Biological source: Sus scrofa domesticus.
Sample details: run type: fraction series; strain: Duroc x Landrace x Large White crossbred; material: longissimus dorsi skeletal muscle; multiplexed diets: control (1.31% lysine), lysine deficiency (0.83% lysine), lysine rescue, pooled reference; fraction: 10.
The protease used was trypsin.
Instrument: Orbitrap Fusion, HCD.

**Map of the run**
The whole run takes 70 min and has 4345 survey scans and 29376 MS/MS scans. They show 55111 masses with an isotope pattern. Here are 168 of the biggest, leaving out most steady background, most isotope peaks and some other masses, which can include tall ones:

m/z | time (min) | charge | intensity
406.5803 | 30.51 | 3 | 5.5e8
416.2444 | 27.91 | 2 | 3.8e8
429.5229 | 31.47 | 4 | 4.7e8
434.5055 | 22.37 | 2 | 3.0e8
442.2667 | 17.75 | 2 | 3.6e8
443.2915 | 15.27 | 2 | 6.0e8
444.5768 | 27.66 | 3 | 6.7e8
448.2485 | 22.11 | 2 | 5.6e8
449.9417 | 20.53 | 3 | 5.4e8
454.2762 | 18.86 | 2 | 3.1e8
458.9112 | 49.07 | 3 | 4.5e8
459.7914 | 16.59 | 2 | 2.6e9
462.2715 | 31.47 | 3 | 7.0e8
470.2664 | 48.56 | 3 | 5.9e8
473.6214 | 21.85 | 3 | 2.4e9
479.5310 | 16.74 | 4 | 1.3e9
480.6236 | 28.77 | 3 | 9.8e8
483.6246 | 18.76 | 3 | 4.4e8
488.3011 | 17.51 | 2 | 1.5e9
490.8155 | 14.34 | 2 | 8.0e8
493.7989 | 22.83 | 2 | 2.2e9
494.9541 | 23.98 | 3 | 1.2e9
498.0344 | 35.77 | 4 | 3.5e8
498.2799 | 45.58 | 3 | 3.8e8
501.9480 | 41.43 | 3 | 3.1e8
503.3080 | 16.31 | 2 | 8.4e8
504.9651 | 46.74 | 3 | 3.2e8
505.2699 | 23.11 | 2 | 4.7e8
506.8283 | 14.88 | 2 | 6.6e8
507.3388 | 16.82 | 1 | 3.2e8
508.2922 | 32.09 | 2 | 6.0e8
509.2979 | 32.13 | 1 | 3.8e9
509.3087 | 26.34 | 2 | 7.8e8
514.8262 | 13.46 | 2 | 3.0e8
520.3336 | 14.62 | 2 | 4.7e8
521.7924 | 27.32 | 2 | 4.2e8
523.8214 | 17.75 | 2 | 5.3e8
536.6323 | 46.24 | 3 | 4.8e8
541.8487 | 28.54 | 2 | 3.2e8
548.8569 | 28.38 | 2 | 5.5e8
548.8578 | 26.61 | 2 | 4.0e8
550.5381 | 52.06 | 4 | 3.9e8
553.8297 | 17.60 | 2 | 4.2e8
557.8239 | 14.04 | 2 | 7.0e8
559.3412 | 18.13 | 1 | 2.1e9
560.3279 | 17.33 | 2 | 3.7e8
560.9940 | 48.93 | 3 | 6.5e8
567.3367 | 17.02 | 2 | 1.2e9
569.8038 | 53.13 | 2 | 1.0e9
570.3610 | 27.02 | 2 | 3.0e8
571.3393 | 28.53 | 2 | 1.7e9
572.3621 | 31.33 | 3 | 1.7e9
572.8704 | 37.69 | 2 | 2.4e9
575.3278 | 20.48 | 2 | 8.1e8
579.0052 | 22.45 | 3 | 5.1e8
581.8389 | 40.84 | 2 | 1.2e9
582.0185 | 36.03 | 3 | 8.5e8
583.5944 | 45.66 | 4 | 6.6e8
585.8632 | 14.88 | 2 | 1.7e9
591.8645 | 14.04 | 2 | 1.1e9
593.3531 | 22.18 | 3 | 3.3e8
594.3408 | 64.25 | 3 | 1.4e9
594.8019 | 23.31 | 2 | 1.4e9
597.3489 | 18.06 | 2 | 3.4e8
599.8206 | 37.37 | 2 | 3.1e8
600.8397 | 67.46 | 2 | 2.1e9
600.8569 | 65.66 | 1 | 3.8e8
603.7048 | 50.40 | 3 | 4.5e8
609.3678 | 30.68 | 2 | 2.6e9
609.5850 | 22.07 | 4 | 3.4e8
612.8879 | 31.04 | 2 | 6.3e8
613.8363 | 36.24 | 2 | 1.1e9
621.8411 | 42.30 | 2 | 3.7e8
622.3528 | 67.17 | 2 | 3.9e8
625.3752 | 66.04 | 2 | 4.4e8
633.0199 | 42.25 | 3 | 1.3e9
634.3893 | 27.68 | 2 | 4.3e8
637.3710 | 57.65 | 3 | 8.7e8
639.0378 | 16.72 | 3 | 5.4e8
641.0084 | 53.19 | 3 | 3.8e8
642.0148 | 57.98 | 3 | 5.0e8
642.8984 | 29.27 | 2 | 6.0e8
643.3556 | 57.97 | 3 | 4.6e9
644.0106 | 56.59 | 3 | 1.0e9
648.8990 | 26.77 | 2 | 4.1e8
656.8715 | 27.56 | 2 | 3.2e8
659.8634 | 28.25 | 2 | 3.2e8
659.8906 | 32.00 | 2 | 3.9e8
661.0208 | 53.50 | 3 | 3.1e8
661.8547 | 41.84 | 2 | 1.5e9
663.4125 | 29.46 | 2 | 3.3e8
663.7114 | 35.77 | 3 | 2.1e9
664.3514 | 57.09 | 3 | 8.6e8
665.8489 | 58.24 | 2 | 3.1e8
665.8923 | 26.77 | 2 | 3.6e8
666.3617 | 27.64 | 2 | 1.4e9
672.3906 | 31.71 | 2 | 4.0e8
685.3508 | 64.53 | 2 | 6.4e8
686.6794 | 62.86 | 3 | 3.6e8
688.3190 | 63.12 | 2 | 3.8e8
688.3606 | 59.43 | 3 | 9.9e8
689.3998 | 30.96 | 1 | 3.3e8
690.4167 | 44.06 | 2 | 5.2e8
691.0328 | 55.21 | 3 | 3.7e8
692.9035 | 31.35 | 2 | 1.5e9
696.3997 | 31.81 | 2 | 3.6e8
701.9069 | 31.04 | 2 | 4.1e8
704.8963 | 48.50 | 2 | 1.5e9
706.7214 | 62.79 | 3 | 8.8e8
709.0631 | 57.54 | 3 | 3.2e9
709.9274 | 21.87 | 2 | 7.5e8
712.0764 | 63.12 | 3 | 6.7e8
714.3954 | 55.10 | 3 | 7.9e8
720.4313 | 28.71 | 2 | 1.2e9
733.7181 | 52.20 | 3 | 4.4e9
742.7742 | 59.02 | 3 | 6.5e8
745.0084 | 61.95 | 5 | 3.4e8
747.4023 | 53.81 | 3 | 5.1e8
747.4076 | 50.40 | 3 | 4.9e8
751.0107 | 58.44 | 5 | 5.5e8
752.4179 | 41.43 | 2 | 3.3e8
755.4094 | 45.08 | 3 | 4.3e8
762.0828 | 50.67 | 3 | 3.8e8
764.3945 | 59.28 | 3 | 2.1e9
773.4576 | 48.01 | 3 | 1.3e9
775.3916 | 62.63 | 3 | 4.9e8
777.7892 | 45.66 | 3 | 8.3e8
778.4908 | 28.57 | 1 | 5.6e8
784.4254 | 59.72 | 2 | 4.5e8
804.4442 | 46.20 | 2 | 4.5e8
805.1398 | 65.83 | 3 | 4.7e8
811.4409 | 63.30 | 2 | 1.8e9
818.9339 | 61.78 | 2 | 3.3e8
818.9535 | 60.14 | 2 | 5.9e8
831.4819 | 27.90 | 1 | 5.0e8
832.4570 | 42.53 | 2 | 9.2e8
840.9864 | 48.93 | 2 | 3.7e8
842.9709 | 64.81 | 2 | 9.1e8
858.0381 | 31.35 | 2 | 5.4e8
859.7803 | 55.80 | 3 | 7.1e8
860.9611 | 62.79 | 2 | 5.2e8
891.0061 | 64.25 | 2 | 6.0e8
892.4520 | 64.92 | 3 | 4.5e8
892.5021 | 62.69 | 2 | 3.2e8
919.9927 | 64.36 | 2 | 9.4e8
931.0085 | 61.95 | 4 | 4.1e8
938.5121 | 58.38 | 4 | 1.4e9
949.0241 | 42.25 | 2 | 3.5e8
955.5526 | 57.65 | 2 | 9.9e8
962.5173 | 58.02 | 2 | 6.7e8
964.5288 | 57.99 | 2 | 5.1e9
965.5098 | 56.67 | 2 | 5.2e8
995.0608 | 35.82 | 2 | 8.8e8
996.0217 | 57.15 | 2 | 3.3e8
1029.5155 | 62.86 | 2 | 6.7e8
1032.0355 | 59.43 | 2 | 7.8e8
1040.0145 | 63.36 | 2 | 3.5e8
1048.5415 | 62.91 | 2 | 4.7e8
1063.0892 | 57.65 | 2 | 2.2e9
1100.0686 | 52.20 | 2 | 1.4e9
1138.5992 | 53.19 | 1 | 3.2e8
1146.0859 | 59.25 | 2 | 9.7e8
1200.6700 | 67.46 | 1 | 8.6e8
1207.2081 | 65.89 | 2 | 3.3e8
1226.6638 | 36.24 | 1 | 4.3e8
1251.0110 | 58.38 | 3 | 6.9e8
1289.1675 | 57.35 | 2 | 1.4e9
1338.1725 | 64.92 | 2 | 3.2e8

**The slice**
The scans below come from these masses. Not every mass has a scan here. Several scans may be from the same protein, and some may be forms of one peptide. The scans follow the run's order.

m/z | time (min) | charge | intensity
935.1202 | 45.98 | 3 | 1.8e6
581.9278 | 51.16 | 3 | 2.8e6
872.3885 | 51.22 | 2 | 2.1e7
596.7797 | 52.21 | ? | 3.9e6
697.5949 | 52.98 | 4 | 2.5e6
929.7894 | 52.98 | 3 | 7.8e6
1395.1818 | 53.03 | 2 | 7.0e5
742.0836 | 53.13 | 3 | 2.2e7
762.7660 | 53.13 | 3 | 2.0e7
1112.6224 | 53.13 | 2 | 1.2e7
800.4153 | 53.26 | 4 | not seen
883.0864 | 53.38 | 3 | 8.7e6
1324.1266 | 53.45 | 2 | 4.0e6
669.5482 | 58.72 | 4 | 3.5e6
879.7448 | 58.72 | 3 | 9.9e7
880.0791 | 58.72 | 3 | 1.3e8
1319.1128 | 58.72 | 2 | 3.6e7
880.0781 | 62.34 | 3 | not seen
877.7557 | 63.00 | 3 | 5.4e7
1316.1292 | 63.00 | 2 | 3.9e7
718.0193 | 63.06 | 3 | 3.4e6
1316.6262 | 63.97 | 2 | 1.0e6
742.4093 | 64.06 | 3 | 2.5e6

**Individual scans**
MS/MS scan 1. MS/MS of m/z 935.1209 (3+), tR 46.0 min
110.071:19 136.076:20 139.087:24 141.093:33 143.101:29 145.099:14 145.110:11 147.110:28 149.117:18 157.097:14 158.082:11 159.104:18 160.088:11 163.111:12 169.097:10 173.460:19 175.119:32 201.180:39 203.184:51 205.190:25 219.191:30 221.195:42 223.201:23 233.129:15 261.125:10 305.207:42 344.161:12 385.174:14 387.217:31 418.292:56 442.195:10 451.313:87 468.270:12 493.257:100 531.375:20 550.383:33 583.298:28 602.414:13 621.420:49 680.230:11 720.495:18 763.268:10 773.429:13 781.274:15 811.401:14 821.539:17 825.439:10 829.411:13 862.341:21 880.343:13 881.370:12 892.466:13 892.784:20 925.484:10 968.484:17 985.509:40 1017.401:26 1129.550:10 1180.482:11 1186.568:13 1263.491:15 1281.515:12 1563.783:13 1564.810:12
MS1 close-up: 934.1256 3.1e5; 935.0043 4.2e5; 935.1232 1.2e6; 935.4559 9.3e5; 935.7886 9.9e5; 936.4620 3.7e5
Putative peptide: (itraq8)-ILAQM(ox)TGTEYM(ox)QDPDEEALRR
Confidence in the match: 90%
Close rivals: n/a
Source protein: LIM domain binding 3 (A0A8D2C6K9)
What each peak is: 175.12 is y(1), 773.43 is y(6), 387.22 is y(6)++, 985.51 is y(8), 493.26 is y(8)++, 418.29 is b(1), 531.38 is b(2), 602.41 is b(3), 968.48 is y(8)-NH3, 136.08 is Imm-Y

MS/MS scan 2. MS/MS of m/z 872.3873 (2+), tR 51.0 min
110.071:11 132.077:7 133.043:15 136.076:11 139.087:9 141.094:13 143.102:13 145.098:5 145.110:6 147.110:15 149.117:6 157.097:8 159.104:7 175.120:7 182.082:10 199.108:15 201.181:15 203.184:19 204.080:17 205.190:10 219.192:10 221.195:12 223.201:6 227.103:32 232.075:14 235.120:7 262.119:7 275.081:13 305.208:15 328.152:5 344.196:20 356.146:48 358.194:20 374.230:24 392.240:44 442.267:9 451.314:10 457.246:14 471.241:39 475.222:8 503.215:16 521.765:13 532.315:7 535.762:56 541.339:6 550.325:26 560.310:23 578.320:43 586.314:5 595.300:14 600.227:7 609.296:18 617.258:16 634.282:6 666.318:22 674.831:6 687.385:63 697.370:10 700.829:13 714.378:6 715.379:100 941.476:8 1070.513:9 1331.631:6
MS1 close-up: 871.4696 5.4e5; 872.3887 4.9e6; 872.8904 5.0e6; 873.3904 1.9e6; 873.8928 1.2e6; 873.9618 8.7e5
Putative peptide: (itraq8)-SWHPEEFNC(cam)AY
Confidence in the match: 99%
Close rivals: n/a
Source protein: LIM domain binding 3 (A0A8D2C6K9)
What each peak is: 182.08 is y(1), 392.24 is b(1), 578.32 is b(2), 715.38 is b(3), 941.48 is b(5), 471.24 is b(5)++, 1070.51 is b(6), 535.76 is b(6)++, 609.30 is b(7)++, 1331.63 is b(8), 666.32 is b(8)++, 560.31 is b(2)-H2O, 697.37 is b(3)-H2O, 550.33 is a(2), 687.39 is a(3), 199.11 is internal PE-CO, 204.08 is internal C(cam)A-CO, 227.10 is internal PE, 232.08 is internal C(cam)A, 235.12 is internal HP, 262.12 is internal FN, 275.08 is internal NC(cam), 356.15 is internal PEE, 503.22 is internal PEEF, 617.26 is internal PEEFN, 110.07 is Imm-H, 133.04 is Imm-C(cam), 136.08 is Imm-Y

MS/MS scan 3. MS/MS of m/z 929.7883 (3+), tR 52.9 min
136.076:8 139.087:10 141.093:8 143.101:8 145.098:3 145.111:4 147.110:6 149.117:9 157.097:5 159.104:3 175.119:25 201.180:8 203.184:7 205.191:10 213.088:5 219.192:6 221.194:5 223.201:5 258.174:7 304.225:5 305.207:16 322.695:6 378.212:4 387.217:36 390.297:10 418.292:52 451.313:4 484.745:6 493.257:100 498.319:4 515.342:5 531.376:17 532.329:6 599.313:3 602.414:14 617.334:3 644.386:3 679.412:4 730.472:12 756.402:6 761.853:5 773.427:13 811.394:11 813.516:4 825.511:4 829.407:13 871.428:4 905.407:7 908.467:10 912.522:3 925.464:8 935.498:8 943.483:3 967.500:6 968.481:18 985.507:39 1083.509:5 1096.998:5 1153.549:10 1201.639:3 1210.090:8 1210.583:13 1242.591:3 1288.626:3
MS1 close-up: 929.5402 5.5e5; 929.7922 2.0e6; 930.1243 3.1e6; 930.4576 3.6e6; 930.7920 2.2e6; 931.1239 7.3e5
Compared with scan 1, this peptide measures about 16.00 Da lighter. Recurring here: scan 1's b(2), b(3), y(1), y(6), y(6)++, y(8) and y(8)++.
Putative peptide: (itraq8)-ILAQM(ox)TGTEYMQDPDEEALRR
Confidence in the match: 98%
Close rivals: n/a
Source protein: LIM domain binding 3 (A0A8D2C6K9)
What each peak is: 175.12 is y(1), 515.34 is y(4), 258.17 is y(4)++, 644.39 is y(5), 322.70 is y(5)++, 773.43 is y(6), 387.22 is y(6)++, 985.51 is y(8), 493.26 is y(8)++, 761.85 is y(12)++, 905.41 is y(15)++, 531.38 is b(2), 602.41 is b(3), 730.47 is b(4), 498.32 is y(4)-NH3, 756.40 is y(6)-NH3, 378.21 is y(6)-H2O++, 871.43 is y(7)-NH3, 967.50 is y(8)-H2O, 968.48 is y(8)-NH3, 484.75 is y(8)-NH3++, 1083.51 is y(9)-NH3, 1210.58 is y(10)-H2O, 813.52 is b(5)-CH4SO, 213.09 is internal DP, 136.08 is Imm-Y

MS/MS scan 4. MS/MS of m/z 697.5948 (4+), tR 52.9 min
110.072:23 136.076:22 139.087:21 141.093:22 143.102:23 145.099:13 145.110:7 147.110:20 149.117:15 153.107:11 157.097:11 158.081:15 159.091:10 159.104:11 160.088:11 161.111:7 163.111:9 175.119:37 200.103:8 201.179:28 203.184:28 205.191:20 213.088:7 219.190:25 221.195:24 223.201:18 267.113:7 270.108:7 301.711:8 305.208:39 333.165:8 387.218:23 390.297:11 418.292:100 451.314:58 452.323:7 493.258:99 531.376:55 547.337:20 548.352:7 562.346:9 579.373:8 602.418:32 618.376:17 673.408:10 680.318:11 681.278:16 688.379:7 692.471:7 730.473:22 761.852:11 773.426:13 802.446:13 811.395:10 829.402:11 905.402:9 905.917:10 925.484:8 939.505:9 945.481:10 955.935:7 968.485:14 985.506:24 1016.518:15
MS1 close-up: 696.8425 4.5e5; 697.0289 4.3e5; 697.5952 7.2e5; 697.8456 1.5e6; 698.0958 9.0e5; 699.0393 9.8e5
The same neutral mass as scan 3, in a different charge state and at about the same time. Shared peaks include that scan's b(4), y(1), y(6), y(6)++, y(8), y(8)++, y(12)++ and y(15)++.
Putative peptide: (itraq8)-ILAQM(ox)TGTEYMQDPDEEALRR
Confidence in the match: 99%
Close rivals: n/a
Source protein: LIM domain binding 3 (A0A8D2C6K9)
What each peak is: 175.12 is y(1), 773.43 is y(6), 387.22 is y(6)++, 985.51 is y(8), 493.26 is y(8)++, 680.32 is y(11)++, 761.85 is y(12)++, 905.40 is y(15)++, 955.94 is y(16)++, 418.29 is b(1), 531.38 is b(2), 602.42 is b(3), 730.47 is b(4), 968.49 is y(8)-NH3, 390.30 is a(1), 200.10 is internal AQ, 213.09 is internal DP, 136.08 is Imm-Y

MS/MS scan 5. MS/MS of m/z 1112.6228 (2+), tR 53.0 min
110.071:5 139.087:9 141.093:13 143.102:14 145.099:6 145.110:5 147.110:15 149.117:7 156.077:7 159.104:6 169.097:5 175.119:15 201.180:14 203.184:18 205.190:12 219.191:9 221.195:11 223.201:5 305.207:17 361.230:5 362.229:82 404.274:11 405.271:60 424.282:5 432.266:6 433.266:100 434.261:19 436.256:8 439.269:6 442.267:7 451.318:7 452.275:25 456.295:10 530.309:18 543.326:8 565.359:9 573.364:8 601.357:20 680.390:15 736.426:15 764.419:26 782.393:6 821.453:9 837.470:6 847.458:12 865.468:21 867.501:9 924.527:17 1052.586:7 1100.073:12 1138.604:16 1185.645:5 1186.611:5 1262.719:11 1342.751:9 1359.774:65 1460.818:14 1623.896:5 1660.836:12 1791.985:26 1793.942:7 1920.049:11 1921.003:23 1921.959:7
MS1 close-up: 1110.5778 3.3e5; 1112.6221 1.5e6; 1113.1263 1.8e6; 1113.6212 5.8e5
Putative peptide: (itraq8)-GAPAYTPPLQGPQVSPLAR
Confidence in the match: 99%
Close rivals: n/a
Source protein: LIM domain binding 3 (A0A8D2C6K9)
What each peak is: 175.12 is y(1), 456.30 is y(4), 543.33 is y(5), 867.50 is y(8), 924.53 is y(9), 1052.59 is y(10), 1262.72 is y(12), 1359.77 is y(13), 680.39 is y(13)++, 1460.82 is y(14), 1623.90 is y(15), 1791.99 is y(17), 362.23 is b(1), 433.27 is b(2), 601.36 is b(4), 764.42 is b(5), 865.47 is b(6), 439.27 is y(4)-NH3, 1342.75 is y(13)-NH3, 847.46 is b(6)-H2O, 405.27 is a(2), 573.36 is a(4), 736.43 is a(5), 837.47 is a(6), 169.10 is internal AP, 436.26 is internal PPLQ

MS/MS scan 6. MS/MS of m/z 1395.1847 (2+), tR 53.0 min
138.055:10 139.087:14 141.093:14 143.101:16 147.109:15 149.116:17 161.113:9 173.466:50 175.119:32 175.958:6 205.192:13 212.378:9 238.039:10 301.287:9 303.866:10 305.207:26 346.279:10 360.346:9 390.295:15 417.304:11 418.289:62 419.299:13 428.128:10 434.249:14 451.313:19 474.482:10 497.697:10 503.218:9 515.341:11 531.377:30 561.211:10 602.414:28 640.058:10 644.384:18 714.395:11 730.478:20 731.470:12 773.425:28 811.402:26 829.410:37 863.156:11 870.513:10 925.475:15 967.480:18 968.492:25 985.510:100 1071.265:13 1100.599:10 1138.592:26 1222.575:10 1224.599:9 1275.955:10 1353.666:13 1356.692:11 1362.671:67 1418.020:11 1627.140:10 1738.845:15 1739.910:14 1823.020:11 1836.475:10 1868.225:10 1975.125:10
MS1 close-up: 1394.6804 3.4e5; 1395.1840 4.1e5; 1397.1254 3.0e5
Putative peptide: (itraq8)-ILAQMTGTEYM(ox)QDPDEEALRR via the M+2 peak
Confidence in the match: 50%
Close rivals: (itraq8)-ILAQM(ox)TGTEYMQDPDEEALRR via the M+2 peak 40%
Source protein: LIM domain binding 3 (A0A8D2C6K9)
What each peak is, taking the likeliest candidate: 175.12 is y(1), 515.34 is y(4), 644.38 is y(5), 773.43 is y(6), 985.51 is y(8), 418.29 is b(1), 531.38 is b(2), 602.41 is b(3), 730.48 is b(4), 967.48 is y(8)-H2O, 968.49 is y(8)-NH3, 390.30 is a(1)

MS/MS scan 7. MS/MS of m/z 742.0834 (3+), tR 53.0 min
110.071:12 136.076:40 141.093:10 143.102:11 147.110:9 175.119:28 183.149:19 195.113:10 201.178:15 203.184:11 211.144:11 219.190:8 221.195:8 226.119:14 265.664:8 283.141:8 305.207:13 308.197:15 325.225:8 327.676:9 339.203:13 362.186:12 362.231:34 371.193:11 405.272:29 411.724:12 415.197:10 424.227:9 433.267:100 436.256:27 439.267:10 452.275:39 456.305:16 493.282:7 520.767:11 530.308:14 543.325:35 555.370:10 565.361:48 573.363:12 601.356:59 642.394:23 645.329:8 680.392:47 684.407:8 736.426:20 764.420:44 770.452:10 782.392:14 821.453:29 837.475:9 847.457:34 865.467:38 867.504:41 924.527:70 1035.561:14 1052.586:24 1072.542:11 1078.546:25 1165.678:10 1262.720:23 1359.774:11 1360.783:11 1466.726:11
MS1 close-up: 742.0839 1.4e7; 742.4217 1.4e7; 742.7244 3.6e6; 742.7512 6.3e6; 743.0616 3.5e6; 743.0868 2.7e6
The same neutral mass as scan 5, in a different charge state and at about the same time. Recurring here: scan 5's y(1), y(5), y(8), y(9), y(10), y(12), y(13) and y(13)++.
Putative peptide: (itraq8)-GAPAYTPPLQGPQVSPLAR
Confidence in the match: 99%
Close rivals: n/a
Source protein: LIM domain binding 3 (A0A8D2C6K9)
What each peak is: 175.12 is y(1), 543.33 is y(5), 642.39 is y(6), 770.45 is y(7), 867.50 is y(8), 924.53 is y(9), 1052.59 is y(10), 1165.68 is y(11), 1262.72 is y(12), 1359.77 is y(13), 680.39 is y(13)++, 362.23 is b(1), 433.27 is b(2), 601.36 is b(4), 764.42 is b(5), 865.47 is b(6), 439.27 is y(4)-NH3, 1035.56 is y(10)-NH3, 847.46 is b(6)-H2O, 573.36 is a(4), 736.43 is a(5), 837.48 is a(6), 183.15 is internal PL-CO, 195.11 is internal PP, 211.14 is internal PL, 226.12 is internal PQ, 283.14 is internal QGP, 308.20 is internal PPL, 339.20 is internal PLQ, 436.26 is internal PPLQ, 136.08 is Imm-Y, 1360.78 is y(13) 13C

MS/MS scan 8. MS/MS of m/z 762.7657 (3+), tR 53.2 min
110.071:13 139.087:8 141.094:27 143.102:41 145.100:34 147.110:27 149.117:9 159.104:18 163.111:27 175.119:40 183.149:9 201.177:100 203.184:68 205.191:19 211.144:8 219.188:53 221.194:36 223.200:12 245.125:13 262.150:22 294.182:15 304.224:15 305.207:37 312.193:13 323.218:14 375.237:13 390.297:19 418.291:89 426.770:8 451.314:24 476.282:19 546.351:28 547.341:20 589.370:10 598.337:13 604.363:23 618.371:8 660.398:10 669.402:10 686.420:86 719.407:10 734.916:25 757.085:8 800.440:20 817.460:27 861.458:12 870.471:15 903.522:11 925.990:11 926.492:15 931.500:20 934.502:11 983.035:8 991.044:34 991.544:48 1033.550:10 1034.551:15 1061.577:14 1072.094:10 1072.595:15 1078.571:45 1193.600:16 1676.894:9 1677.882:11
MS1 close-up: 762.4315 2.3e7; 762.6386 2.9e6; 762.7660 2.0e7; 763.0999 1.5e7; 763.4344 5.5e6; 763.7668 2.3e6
Putative peptide: (itraq8)-LQGGK(itraq8)DFNMPLTISR via the M+1 peak
Confidence in the match: 99%
Close rivals: n/a
Source protein: LIM domain binding 3 (A0A8D2C6K9)
What each peak is: 175.12 is y(1), 262.15 is y(2), 375.24 is y(3), 476.28 is y(4), 589.37 is y(5), 686.42 is y(6), 817.46 is y(7), 931.50 is y(8), 1078.57 is y(9), 1193.60 is y(10), 870.47 is y(13)++, 934.50 is y(14)++, 418.29 is b(1), 546.35 is b(2), 660.40 is b(4), 604.36 is b(6)++, 734.92 is b(8)++, 800.44 is b(9)++, 245.13 is y(2)-NH3, 669.40 is y(6)-NH3, 861.46 is y(13)-H2O++, 925.99 is y(14)-NH3++, 390.30 is a(1), 294.18 is internal PLT-H2O, 312.19 is internal PLT, 926.49 is y(14)-NH3++ 13C

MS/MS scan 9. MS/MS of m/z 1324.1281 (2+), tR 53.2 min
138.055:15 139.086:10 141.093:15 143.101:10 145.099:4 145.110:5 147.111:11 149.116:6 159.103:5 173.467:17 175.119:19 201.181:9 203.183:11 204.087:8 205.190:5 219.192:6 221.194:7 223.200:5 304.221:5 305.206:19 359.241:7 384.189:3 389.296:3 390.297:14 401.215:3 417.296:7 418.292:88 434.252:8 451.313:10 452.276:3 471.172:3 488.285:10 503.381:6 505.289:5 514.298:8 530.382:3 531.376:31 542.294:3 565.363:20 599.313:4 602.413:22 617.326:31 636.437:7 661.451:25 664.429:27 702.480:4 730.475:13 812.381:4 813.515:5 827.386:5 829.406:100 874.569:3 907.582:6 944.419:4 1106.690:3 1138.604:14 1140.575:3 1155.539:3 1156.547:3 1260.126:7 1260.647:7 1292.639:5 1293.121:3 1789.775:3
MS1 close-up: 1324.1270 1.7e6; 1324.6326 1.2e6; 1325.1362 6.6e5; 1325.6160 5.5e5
Relative to scan 3, the neutral mass is about 140.10 Da lighter. Shared peaks include scan 3's b(2), b(3), b(4) and y(1).
Putative peptide: (itraq8)-ILAQM(ox)TGTEYM(ox)QDPDEEALR
Confidence in the match: 99%
Close rivals: n/a
Source protein: LIM domain binding 3 (A0A8D2C6K9)
What each peak is: 175.12 is y(1), 359.24 is y(3), 488.29 is y(4), 617.33 is y(5), 829.41 is y(7), 944.42 is y(8), 418.29 is b(1), 531.38 is b(2), 602.41 is b(3), 730.48 is b(4), 599.31 is y(5)-H2O, 812.38 is y(7)-NH3, 813.52 is b(5)-CH4SO, 390.30 is a(1), 503.38 is a(2), 702.48 is a(4), 471.17 is internal PDEE

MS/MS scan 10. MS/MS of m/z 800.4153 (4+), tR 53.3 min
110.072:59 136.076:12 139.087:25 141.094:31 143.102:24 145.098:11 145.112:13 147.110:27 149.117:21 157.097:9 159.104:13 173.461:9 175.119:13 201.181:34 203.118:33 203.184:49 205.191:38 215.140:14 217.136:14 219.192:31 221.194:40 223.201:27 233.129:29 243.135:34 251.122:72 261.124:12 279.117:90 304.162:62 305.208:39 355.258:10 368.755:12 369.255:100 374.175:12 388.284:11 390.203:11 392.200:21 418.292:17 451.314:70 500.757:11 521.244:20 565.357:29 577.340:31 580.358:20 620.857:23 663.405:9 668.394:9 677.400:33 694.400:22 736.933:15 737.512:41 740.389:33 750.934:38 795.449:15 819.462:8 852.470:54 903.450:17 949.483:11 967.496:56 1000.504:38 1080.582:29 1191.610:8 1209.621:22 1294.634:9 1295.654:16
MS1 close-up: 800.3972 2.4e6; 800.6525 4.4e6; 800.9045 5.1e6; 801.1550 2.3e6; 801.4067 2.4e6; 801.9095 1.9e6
Putative peptide: (itraq8)-K(itraq8)PFGN(deam)SLFHMEDGEPYC(cam)EK(itraq8)
Confidence in the match: 75%
Close rivals: other 25%
Source protein: LIM domain binding 3 (A0A8D2C6K9), if the peptide is right
What each peak is: 451.31 is y(1), 580.36 is y(2), 740.39 is y(3), 903.45 is y(4), 1000.50 is y(5), 500.76 is y(5)++, 737.51 is b(1), 369.26 is b(1)++, 577.34 is b(5)++, 620.86 is b(6)++, 677.40 is b(7)++, 750.93 is b(8)++, 819.46 is b(9)++, 668.39 is b(7)-H2O++, 110.07 is Imm-H, 136.08 is Imm-Y

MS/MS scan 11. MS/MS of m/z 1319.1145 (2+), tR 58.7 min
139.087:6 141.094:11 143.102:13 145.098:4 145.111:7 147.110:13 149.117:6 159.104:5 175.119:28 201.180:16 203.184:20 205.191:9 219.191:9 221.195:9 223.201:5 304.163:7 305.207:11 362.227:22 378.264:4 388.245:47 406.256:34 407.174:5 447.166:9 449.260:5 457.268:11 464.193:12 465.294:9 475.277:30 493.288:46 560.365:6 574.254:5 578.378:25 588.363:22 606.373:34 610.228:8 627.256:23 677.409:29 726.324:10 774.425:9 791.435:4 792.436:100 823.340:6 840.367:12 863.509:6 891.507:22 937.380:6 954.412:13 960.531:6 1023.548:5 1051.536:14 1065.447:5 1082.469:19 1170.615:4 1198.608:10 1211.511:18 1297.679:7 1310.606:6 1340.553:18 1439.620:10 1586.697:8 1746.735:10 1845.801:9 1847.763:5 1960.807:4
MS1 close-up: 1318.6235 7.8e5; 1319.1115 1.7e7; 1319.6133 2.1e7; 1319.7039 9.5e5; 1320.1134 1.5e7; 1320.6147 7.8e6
Putative peptide: (itraq8)-TSLADVC(cam)FVEEQNNVYC(cam)ER
Confidence in the match: 99%
Close rivals: n/a
Source protein: LIM domain binding 3 (A0A8D2C6K9)
What each peak is: 175.12 is y(1), 304.16 is y(2), 464.19 is y(3), 627.26 is y(4), 726.32 is y(5), 840.37 is y(6), 954.41 is y(7), 1082.47 is y(8), 1211.51 is y(9), 1340.55 is y(10), 1439.62 is y(11), 1586.70 is y(12), 1746.74 is y(13), 1845.80 is y(14), 1960.81 is y(15), 406.26 is b(1), 493.29 is b(2), 606.37 is b(3), 677.41 is b(4), 792.44 is b(5), 891.51 is b(6), 1051.54 is b(7), 1198.61 is b(8), 1297.68 is b(9), 447.17 is y(3)-NH3, 610.23 is y(4)-NH3, 823.34 is y(6)-NH3, 937.38 is y(7)-NH3, 1065.45 is y(8)-NH3, 475.28 is b(2)-H2O, 588.36 is b(3)-H2O, 774.43 is b(5)-H2O, 378.26 is a(1), 465.29 is a(2), 578.38 is a(3), 863.51 is a(6), 1023.55 is a(7), 1170.62 is a(8), 1310.61 is p-NH3++, 407.17 is internal VC(cam)F

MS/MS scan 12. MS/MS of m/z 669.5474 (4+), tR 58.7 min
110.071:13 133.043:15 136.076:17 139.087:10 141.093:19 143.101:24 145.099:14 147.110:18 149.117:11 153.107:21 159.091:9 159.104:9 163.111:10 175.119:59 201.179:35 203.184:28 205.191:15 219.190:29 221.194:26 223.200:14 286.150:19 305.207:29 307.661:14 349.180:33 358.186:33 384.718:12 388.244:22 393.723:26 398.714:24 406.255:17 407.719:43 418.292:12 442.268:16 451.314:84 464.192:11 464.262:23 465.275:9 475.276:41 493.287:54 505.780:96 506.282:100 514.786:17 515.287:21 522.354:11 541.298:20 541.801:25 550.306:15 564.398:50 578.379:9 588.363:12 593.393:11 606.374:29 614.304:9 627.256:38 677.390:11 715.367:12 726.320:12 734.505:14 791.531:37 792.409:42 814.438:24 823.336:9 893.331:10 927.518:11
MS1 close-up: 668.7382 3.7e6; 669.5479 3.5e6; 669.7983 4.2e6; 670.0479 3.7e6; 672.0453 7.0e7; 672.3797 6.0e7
Putative peptide: (itraq8)-TSLADVC(cam)FVEEQNNVYC(cam)ER + a potassium ion in place of a proton (+37.956 Da) (site open)
Confidence in the match: 40%
Close rivals: other 60%
Source protein: LIM domain binding 3 (A0A8D2C6K9), if the peptide is right
What each peak is: 175.12 is y(1), 464.19 is y(3), 627.26 is y(4), 726.32 is y(5), 406.26 is b(1), 493.29 is b(2), 606.37 is b(3), 286.15 is y(2)-H2O, 823.34 is y(6)-NH3, 475.28 is b(2)-H2O, 588.36 is b(3)-H2O, 578.38 is a(3), 133.04 is Imm-C(cam), 136.08 is Imm-Y

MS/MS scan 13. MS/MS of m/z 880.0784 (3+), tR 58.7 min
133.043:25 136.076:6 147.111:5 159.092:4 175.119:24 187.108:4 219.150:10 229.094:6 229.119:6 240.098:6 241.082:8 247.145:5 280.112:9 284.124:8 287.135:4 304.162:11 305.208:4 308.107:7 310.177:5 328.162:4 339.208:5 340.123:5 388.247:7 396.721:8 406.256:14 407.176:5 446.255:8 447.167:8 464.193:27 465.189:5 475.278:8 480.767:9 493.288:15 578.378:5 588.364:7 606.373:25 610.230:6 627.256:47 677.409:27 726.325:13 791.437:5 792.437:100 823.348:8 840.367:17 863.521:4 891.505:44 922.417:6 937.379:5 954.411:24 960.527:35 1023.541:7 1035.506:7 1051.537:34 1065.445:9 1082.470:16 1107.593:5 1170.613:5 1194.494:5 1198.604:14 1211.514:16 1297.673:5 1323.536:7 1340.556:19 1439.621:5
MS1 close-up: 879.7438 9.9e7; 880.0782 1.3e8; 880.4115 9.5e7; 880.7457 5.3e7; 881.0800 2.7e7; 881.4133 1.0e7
Putative peptide: (itraq8)-TSLADVC(cam)FVEEQNNVYC(cam)ER via the M+1 peak
Confidence in the match: 99%
Close rivals: n/a
Source protein: LIM domain binding 3 (A0A8D2C6K9)
What each peak is: 175.12 is y(1), 304.16 is y(2), 464.19 is y(3), 627.26 is y(4), 726.33 is y(5), 840.37 is y(6), 954.41 is y(7), 1082.47 is y(8), 1211.51 is y(9), 1340.56 is y(10), 1439.62 is y(11), 406.26 is b(1), 493.29 is b(2), 606.37 is b(3), 677.41 is b(4), 792.44 is b(5), 891.51 is b(6), 1051.54 is b(7), 1198.60 is b(8), 1297.67 is b(9), 287.14 is y(2)-NH3, 447.17 is y(3)-NH3, 610.23 is y(4)-NH3, 823.35 is y(6)-NH3, 937.38 is y(7)-NH3, 1065.45 is y(8)-NH3, 1194.49 is y(9)-NH3, 1323.54 is y(10)-NH3, 475.28 is b(2)-H2O, 588.36 is b(3)-H2O, 578.38 is a(3), 1023.54 is a(7), 1170.61 is a(8), 219.15 is internal FV-CO, 229.09 is internal NN, 229.12 is internal VE, 247.15 is internal FV, 280.11 is internal C(cam)F-CO, 308.11 is internal C(cam)F, 328.16 is internal NNV, 407.18 is internal VC(cam)F, 133.04 is Imm-C(cam), 136.08 is Imm-Y

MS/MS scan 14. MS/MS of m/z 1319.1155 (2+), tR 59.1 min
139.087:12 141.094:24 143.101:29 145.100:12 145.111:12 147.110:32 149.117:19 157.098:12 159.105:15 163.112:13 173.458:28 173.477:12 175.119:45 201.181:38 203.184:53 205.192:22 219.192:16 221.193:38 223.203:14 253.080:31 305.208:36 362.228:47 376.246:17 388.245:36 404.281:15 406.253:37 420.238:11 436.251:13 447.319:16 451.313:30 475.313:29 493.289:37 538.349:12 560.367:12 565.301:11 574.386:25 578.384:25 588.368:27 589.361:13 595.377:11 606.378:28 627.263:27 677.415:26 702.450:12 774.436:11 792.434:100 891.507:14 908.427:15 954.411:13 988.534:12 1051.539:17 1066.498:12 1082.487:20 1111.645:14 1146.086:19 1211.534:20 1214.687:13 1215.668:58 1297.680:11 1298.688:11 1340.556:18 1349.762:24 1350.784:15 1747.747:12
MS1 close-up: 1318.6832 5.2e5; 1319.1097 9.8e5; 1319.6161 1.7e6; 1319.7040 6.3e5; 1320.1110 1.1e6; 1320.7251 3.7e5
Same precursor as scan 11 and at about the same time. Shared peaks include scan 11's b(7), b(9), y(1), y(4), y(7), y(8), y(9) and y(10).
Putative peptide: (itraq8)-TSLADVC(cam)FVEEQNNVYC(cam)ER
Confidence in the match: 99%
Close rivals: n/a
Source protein: LIM domain binding 3 (A0A8D2C6K9)
What each peak is: 175.12 is y(1), 627.26 is y(4), 954.41 is y(7), 1082.49 is y(8), 1211.53 is y(9), 1340.56 is y(10), 406.25 is b(1), 493.29 is b(2), 606.38 is b(3), 677.42 is b(4), 792.43 is b(5), 891.51 is b(6), 1051.54 is b(7), 1297.68 is b(9), 588.37 is b(3)-H2O, 774.44 is b(5)-H2O, 578.38 is a(3), 1298.69 is b(9) 13C

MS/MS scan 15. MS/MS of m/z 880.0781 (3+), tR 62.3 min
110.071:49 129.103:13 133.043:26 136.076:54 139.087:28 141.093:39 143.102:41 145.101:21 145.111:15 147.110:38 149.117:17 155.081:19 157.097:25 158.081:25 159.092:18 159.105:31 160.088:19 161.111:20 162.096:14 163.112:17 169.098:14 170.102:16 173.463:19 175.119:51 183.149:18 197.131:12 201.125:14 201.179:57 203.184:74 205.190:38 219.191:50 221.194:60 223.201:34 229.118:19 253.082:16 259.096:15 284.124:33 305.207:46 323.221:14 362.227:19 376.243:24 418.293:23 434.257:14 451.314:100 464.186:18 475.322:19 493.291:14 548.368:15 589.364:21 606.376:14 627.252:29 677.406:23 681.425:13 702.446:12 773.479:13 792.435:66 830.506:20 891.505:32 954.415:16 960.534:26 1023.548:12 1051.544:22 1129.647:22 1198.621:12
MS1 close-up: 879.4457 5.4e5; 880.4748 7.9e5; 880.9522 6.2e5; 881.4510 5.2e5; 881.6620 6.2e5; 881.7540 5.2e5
Putative peptide: (itraq8)-TSLADVC(cam)FVEEQNNVYC(cam)ER via the M+1 peak
Confidence in the match: 98%
Close rivals: n/a
Source protein: LIM domain binding 3 (A0A8D2C6K9)
What each peak is: 175.12 is y(1), 464.19 is y(3), 627.25 is y(4), 954.42 is y(7), 493.29 is b(2), 606.38 is b(3), 677.41 is b(4), 792.44 is b(5), 891.51 is b(6), 1051.54 is b(7), 1198.62 is b(8), 1023.55 is a(7), 133.04 is Imm-C(cam), 136.08 is Imm-Y

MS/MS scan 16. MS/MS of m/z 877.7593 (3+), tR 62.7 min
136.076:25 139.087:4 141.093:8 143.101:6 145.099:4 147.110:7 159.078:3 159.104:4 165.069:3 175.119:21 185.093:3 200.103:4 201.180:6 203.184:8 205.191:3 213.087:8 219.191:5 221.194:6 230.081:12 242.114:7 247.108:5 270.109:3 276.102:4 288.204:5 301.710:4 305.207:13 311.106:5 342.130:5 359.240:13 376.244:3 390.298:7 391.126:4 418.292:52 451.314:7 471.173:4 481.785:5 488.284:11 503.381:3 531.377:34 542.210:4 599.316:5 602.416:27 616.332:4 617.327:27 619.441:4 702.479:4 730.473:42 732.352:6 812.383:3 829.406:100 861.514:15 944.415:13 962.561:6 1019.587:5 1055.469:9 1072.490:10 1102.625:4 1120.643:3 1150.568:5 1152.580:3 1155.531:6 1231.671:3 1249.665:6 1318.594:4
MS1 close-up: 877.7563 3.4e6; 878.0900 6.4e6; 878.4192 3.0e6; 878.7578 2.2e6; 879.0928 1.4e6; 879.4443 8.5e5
Compared with scan 9, the neutral mass is about 15.99 Da lighter. The peaks in common include that scan's b(3), b(4), y(1), y(3), y(4), y(5), y(7) and y(8).
Putative peptide: (itraq8)-ILAQMTGTEYM(ox)QDPDEEALR
Confidence in the match: 99%
Close rivals: n/a
Source protein: LIM domain binding 3 (A0A8D2C6K9)
What each peak is: 175.12 is y(1), 288.20 is y(2), 359.24 is y(3), 488.28 is y(4), 617.33 is y(5), 732.35 is y(6), 829.41 is y(7), 944.42 is y(8), 1072.49 is y(9), 418.29 is b(1), 531.38 is b(2), 602.42 is b(3), 730.47 is b(4), 861.51 is b(5), 962.56 is b(6), 1019.59 is b(7), 1120.64 is b(8), 1249.67 is b(9), 599.32 is y(5)-H2O, 812.38 is y(7)-NH3, 1055.47 is y(9)-NH3, 1155.53 is y(10)-CH4SO, 1318.59 is y(11)-CH4SO, 1102.63 is b(8)-H2O, 1231.67 is b(9)-H2O, 390.30 is a(1), 503.38 is a(2), 702.48 is a(4), 159.08 is internal TG, 185.09 is internal DP-CO, 200.10 is internal AQ, 213.09 is internal DP, 276.10 is internal M(ox)Q, 311.11 is internal YM(ox), 342.13 is internal PDE, 391.13 is internal M(ox)QD, 471.17 is internal PDEE, 542.21 is internal PDEEA, 136.08 is Imm-Y

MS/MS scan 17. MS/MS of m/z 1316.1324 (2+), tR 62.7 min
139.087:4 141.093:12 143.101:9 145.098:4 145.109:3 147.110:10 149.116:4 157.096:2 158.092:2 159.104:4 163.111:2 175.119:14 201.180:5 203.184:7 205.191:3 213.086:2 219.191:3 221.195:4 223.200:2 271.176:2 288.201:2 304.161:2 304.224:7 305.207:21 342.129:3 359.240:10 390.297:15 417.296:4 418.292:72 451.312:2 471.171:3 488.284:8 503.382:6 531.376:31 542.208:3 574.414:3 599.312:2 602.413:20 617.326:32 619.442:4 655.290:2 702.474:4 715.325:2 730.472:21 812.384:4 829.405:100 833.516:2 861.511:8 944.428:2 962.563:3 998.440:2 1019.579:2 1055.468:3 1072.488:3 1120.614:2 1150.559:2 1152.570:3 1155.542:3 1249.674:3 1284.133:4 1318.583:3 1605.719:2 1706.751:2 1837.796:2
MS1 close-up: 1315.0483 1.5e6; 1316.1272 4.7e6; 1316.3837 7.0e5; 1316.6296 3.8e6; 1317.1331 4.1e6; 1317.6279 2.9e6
The same neutral mass as scan 16, at another charge and at about the same time. Shared peaks include scan 16's y(1), y(2), y(3), y(4), y(5), y(7), y(8) and y(9).
Putative peptide: (itraq8)-ILAQMTGTEYM(ox)QDPDEEALR
Confidence in the match: 99%
Close rivals: n/a
Source protein: LIM domain binding 3 (A0A8D2C6K9)
What each peak is: 175.12 is y(1), 288.20 is y(2), 359.24 is y(3), 488.28 is y(4), 617.33 is y(5), 829.41 is y(7), 944.43 is y(8), 1072.49 is y(9), 418.29 is b(1), 531.38 is b(2), 602.41 is b(3), 730.47 is b(4), 861.51 is b(5), 962.56 is b(6), 1019.58 is b(7), 1120.61 is b(8), 1249.67 is b(9), 158.09 is y(1)-NH3, 271.18 is y(2)-NH3, 599.31 is y(5)-H2O, 715.33 is y(6)-NH3, 812.38 is y(7)-NH3, 1055.47 is y(9)-NH3, 1318.58 is y(11)-CH4SO, 1706.75 is y(15)-CH4SO, 390.30 is a(1), 503.38 is a(2), 574.41 is a(3), 702.47 is a(4), 833.52 is a(5), 1284.13 is p-CH4SO++, 213.09 is internal DP, 342.13 is internal PDE, 471.17 is internal PDEE, 542.21 is internal PDEEA, 655.29 is internal PDEEAL

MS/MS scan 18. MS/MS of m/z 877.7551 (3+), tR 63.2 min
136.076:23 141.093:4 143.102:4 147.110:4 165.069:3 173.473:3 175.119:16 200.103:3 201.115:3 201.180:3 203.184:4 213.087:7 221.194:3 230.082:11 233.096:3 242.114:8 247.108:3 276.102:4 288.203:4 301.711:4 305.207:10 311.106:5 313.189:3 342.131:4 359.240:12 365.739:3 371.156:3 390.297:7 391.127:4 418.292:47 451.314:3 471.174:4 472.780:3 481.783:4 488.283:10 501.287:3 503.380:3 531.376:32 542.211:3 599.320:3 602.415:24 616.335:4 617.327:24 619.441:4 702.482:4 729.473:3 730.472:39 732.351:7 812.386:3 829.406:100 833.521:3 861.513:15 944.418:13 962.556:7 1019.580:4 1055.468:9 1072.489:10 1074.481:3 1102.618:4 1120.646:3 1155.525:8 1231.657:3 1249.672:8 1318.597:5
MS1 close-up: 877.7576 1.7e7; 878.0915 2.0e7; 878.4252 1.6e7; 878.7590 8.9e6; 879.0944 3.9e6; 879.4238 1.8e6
Same neutral mass as scan 17, at another charge and at about the same time. Shared peaks include that scan's y(1), y(2), y(3), y(4), y(5), y(7), y(8) and y(9).
Putative peptide: (itraq8)-ILAQMTGTEYM(ox)QDPDEEALR
Confidence in the match: 99%
Close rivals: n/a
Source protein: LIM domain binding 3 (A0A8D2C6K9)
What each peak is: 175.12 is y(1), 288.20 is y(2), 359.24 is y(3), 488.28 is y(4), 617.33 is y(5), 732.35 is y(6), 829.41 is y(7), 944.42 is y(8), 1072.49 is y(9), 418.29 is b(1), 531.38 is b(2), 602.42 is b(3), 730.47 is b(4), 861.51 is b(5), 962.56 is b(6), 1019.58 is b(7), 1120.65 is b(8), 1249.67 is b(9), 599.32 is y(5)-H2O, 812.39 is y(7)-NH3, 1055.47 is y(9)-NH3, 1155.53 is y(10)-CH4SO, 1102.62 is b(8)-H2O, 1231.66 is b(9)-H2O, 390.30 is a(1), 503.38 is a(2), 702.48 is a(4), 833.52 is a(5), 200.10 is internal AQ, 213.09 is internal DP, 233.10 is internal MT, 276.10 is internal M(ox)Q, 311.11 is internal YM(ox), 313.19 is internal LAQ, 342.13 is internal PDE, 391.13 is internal M(ox)QD, 471.17 is internal PDEE, 542.21 is internal PDEEA, 136.08 is Imm-Y

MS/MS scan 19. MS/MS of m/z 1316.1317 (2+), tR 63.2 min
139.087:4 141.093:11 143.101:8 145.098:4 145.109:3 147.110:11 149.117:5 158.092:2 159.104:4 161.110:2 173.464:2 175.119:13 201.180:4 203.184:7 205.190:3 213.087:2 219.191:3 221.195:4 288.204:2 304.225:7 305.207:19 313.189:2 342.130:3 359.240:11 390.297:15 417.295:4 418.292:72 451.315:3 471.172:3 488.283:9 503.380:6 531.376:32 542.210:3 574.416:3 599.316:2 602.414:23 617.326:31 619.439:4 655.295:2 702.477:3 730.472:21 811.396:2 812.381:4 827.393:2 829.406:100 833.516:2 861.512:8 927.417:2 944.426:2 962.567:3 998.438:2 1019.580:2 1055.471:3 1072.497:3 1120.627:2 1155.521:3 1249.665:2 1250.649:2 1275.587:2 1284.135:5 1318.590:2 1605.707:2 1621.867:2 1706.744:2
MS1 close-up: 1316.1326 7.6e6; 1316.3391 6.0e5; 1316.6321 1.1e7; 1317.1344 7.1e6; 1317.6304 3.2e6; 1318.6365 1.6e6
Same precursor as scan 17 and at about the same time. Recurring here: scan 17's y(1), y(2), y(3), y(4), y(5), y(7), y(8) and y(9).
Putative peptide: (itraq8)-ILAQMTGTEYM(ox)QDPDEEALR
Confidence in the match: 99%
Close rivals: n/a
Source protein: LIM domain binding 3 (A0A8D2C6K9)
What each peak is: 175.12 is y(1), 288.20 is y(2), 359.24 is y(3), 488.28 is y(4), 617.33 is y(5), 829.41 is y(7), 944.43 is y(8), 1072.50 is y(9), 418.29 is b(1), 531.38 is b(2), 602.41 is b(3), 730.47 is b(4), 861.51 is b(5), 962.57 is b(6), 1019.58 is b(7), 1120.63 is b(8), 1249.67 is b(9), 158.09 is y(1)-NH3, 599.32 is y(5)-H2O, 811.40 is y(7)-H2O, 812.38 is y(7)-NH3, 927.42 is y(8)-NH3, 1055.47 is y(9)-NH3, 1155.52 is y(10)-CH4SO, 1318.59 is y(11)-CH4SO, 1706.74 is y(15)-CH4SO, 390.30 is a(1), 503.38 is a(2), 574.42 is a(3), 702.48 is a(4), 833.52 is a(5), 213.09 is internal DP, 342.13 is internal PDE, 471.17 is internal PDEE, 542.21 is internal PDEEA

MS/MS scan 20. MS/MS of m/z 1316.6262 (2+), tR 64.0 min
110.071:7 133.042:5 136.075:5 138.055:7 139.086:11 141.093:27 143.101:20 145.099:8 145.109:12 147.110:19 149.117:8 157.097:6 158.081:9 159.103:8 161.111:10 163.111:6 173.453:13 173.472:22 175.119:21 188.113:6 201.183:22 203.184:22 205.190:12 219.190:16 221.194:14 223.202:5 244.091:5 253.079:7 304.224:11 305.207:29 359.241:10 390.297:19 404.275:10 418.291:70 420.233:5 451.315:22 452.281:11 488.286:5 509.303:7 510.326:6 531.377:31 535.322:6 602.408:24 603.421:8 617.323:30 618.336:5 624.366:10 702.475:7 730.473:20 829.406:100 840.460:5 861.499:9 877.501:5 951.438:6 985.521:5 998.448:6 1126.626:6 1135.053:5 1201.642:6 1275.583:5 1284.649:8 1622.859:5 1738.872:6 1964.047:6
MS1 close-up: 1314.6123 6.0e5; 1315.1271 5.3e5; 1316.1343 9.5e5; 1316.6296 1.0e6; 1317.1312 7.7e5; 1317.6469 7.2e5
Putative peptide: (itraq8)-ILAQM(ox)TGTEYMQDPDEEALR via the M+1 peak
Confidence in the match: 55%
Close rivals: (itraq8)-ILAQMTGTEYM(ox)QDPDEEALR via the M+1 peak 45%
Source protein: LIM domain binding 3 (A0A8D2C6K9)
What each peak is, taking the likeliest candidate: 175.12 is y(1), 359.24 is y(3), 488.29 is y(4), 617.32 is y(5), 829.41 is y(7), 418.29 is b(1), 531.38 is b(2), 602.41 is b(3), 730.47 is b(4), 877.50 is b(5), 390.30 is a(1), 702.48 is a(4), 136.08 is Imm-Y

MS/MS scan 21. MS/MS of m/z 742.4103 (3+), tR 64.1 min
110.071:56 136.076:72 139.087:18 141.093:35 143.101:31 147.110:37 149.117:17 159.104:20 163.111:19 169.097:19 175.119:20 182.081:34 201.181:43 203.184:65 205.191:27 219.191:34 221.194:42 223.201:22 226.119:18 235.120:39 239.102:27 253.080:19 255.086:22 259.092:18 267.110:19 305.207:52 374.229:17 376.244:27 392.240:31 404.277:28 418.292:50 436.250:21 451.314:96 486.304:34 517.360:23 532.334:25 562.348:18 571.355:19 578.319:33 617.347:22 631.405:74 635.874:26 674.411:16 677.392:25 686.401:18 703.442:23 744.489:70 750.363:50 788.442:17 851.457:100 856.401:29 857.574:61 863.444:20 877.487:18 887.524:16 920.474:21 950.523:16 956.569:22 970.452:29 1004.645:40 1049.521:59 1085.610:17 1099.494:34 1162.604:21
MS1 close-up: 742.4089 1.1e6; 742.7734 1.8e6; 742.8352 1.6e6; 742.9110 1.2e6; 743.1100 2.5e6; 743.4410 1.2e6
Putative peptide: (itraq8)-MAAGDIGELLVPHMPTIR
Confidence in the match: 99%
Close rivals: n/a
Source protein: Ubiquitin carboxyl-terminal hydrolase (USP13, A0A4X1UZS9)
What each peak is: 175.12 is y(1), 486.30 is y(4), 617.35 is y(5), 851.46 is y(7), 950.52 is y(8), 436.25 is b(1), 578.32 is b(3), 750.36 is b(5), 863.44 is b(6), 920.47 is b(7), 1049.52 is b(8), 1162.60 is b(9), 110.07 is Imm-H

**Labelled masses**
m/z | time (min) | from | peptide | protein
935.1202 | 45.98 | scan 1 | (itraq8)-ILAQM(ox)TGTEYM(ox)QDPDEEALRR | LIM domain binding 3 (A0A8D2C6K9)
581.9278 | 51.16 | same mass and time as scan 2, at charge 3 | (itraq8)-SWHPEEFNC(cam)AY | LIM domain binding 3 (A0A8D2C6K9)
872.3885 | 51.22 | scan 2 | (itraq8)-SWHPEEFNC(cam)AY | LIM domain binding 3 (A0A8D2C6K9)
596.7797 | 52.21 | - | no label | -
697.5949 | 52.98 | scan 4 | (itraq8)-ILAQM(ox)TGTEYMQDPDEEALRR | LIM domain binding 3 (A0A8D2C6K9)
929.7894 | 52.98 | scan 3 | (itraq8)-ILAQM(ox)TGTEYMQDPDEEALRR | LIM domain binding 3 (A0A8D2C6K9)
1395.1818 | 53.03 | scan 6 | (itraq8)-ILAQMTGTEYM(ox)QDPDEEALRR via the M+2 peak (site uncertain) | LIM domain binding 3 (A0A8D2C6K9)
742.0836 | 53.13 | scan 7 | (itraq8)-GAPAYTPPLQGPQVSPLAR | LIM domain binding 3 (A0A8D2C6K9)
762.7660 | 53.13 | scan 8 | (itraq8)-LQGGK(itraq8)DFNMPLTISR via the M+1 peak | LIM domain binding 3 (A0A8D2C6K9)
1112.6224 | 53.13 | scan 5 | (itraq8)-GAPAYTPPLQGPQVSPLAR | LIM domain binding 3 (A0A8D2C6K9)
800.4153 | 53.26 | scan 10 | (itraq8)-K(itraq8)PFGN(deam)SLFHMEDGEPYC(cam)EK(itraq8) (uncertain) | LIM domain binding 3 (A0A8D2C6K9), if the peptide is right
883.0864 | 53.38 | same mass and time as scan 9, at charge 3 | (itraq8)-ILAQM(ox)TGTEYM(ox)QDPDEEALR | LIM domain binding 3 (A0A8D2C6K9)
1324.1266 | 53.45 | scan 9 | (itraq8)-ILAQM(ox)TGTEYM(ox)QDPDEEALR | LIM domain binding 3 (A0A8D2C6K9)
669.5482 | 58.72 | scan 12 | (itraq8)-TSLADVC(cam)FVEEQNNVYC(cam)ER plus a potassium ion in place of a proton (+37.956 Da), site not determined (only a guess) | LIM domain binding 3 (A0A8D2C6K9), if the peptide is right
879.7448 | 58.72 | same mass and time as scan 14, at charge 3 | (itraq8)-TSLADVC(cam)FVEEQNNVYC(cam)ER | LIM domain binding 3 (A0A8D2C6K9)
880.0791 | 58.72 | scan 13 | (itraq8)-TSLADVC(cam)FVEEQNNVYC(cam)ER via the M+1 peak | LIM domain binding 3 (A0A8D2C6K9)
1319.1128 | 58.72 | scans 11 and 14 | (itraq8)-TSLADVC(cam)FVEEQNNVYC(cam)ER | LIM domain binding 3 (A0A8D2C6K9)
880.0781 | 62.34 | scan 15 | (itraq8)-TSLADVC(cam)FVEEQNNVYC(cam)ER via the M+1 peak | LIM domain binding 3 (A0A8D2C6K9)
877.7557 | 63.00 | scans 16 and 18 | (itraq8)-ILAQMTGTEYM(ox)QDPDEEALR | LIM domain binding 3 (A0A8D2C6K9)
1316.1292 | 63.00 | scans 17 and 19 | (itraq8)-ILAQMTGTEYM(ox)QDPDEEALR | LIM domain binding 3 (A0A8D2C6K9)
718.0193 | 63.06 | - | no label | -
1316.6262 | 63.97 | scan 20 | (itraq8)-ILAQM(ox)TGTEYMQDPDEEALR via the M+1 peak (site uncertain) | LIM domain binding 3 (A0A8D2C6K9)
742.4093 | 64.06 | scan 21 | (itraq8)-MAAGDIGELLVPHMPTIR | USP13

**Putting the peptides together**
- Scans 1, 2, 3, 4, 5, 6, 7, 8, 9, 11, 13, 14, 15, 16, 17, 18, 19 and 20: 6 peptides of LIM domain binding 3 (A0A8D2C6K9). These scans cover residues 17-31, 235-255, 461-479, 515-525 and 528-546 of its 673 residues. Scans 10 and 12 may belong here too.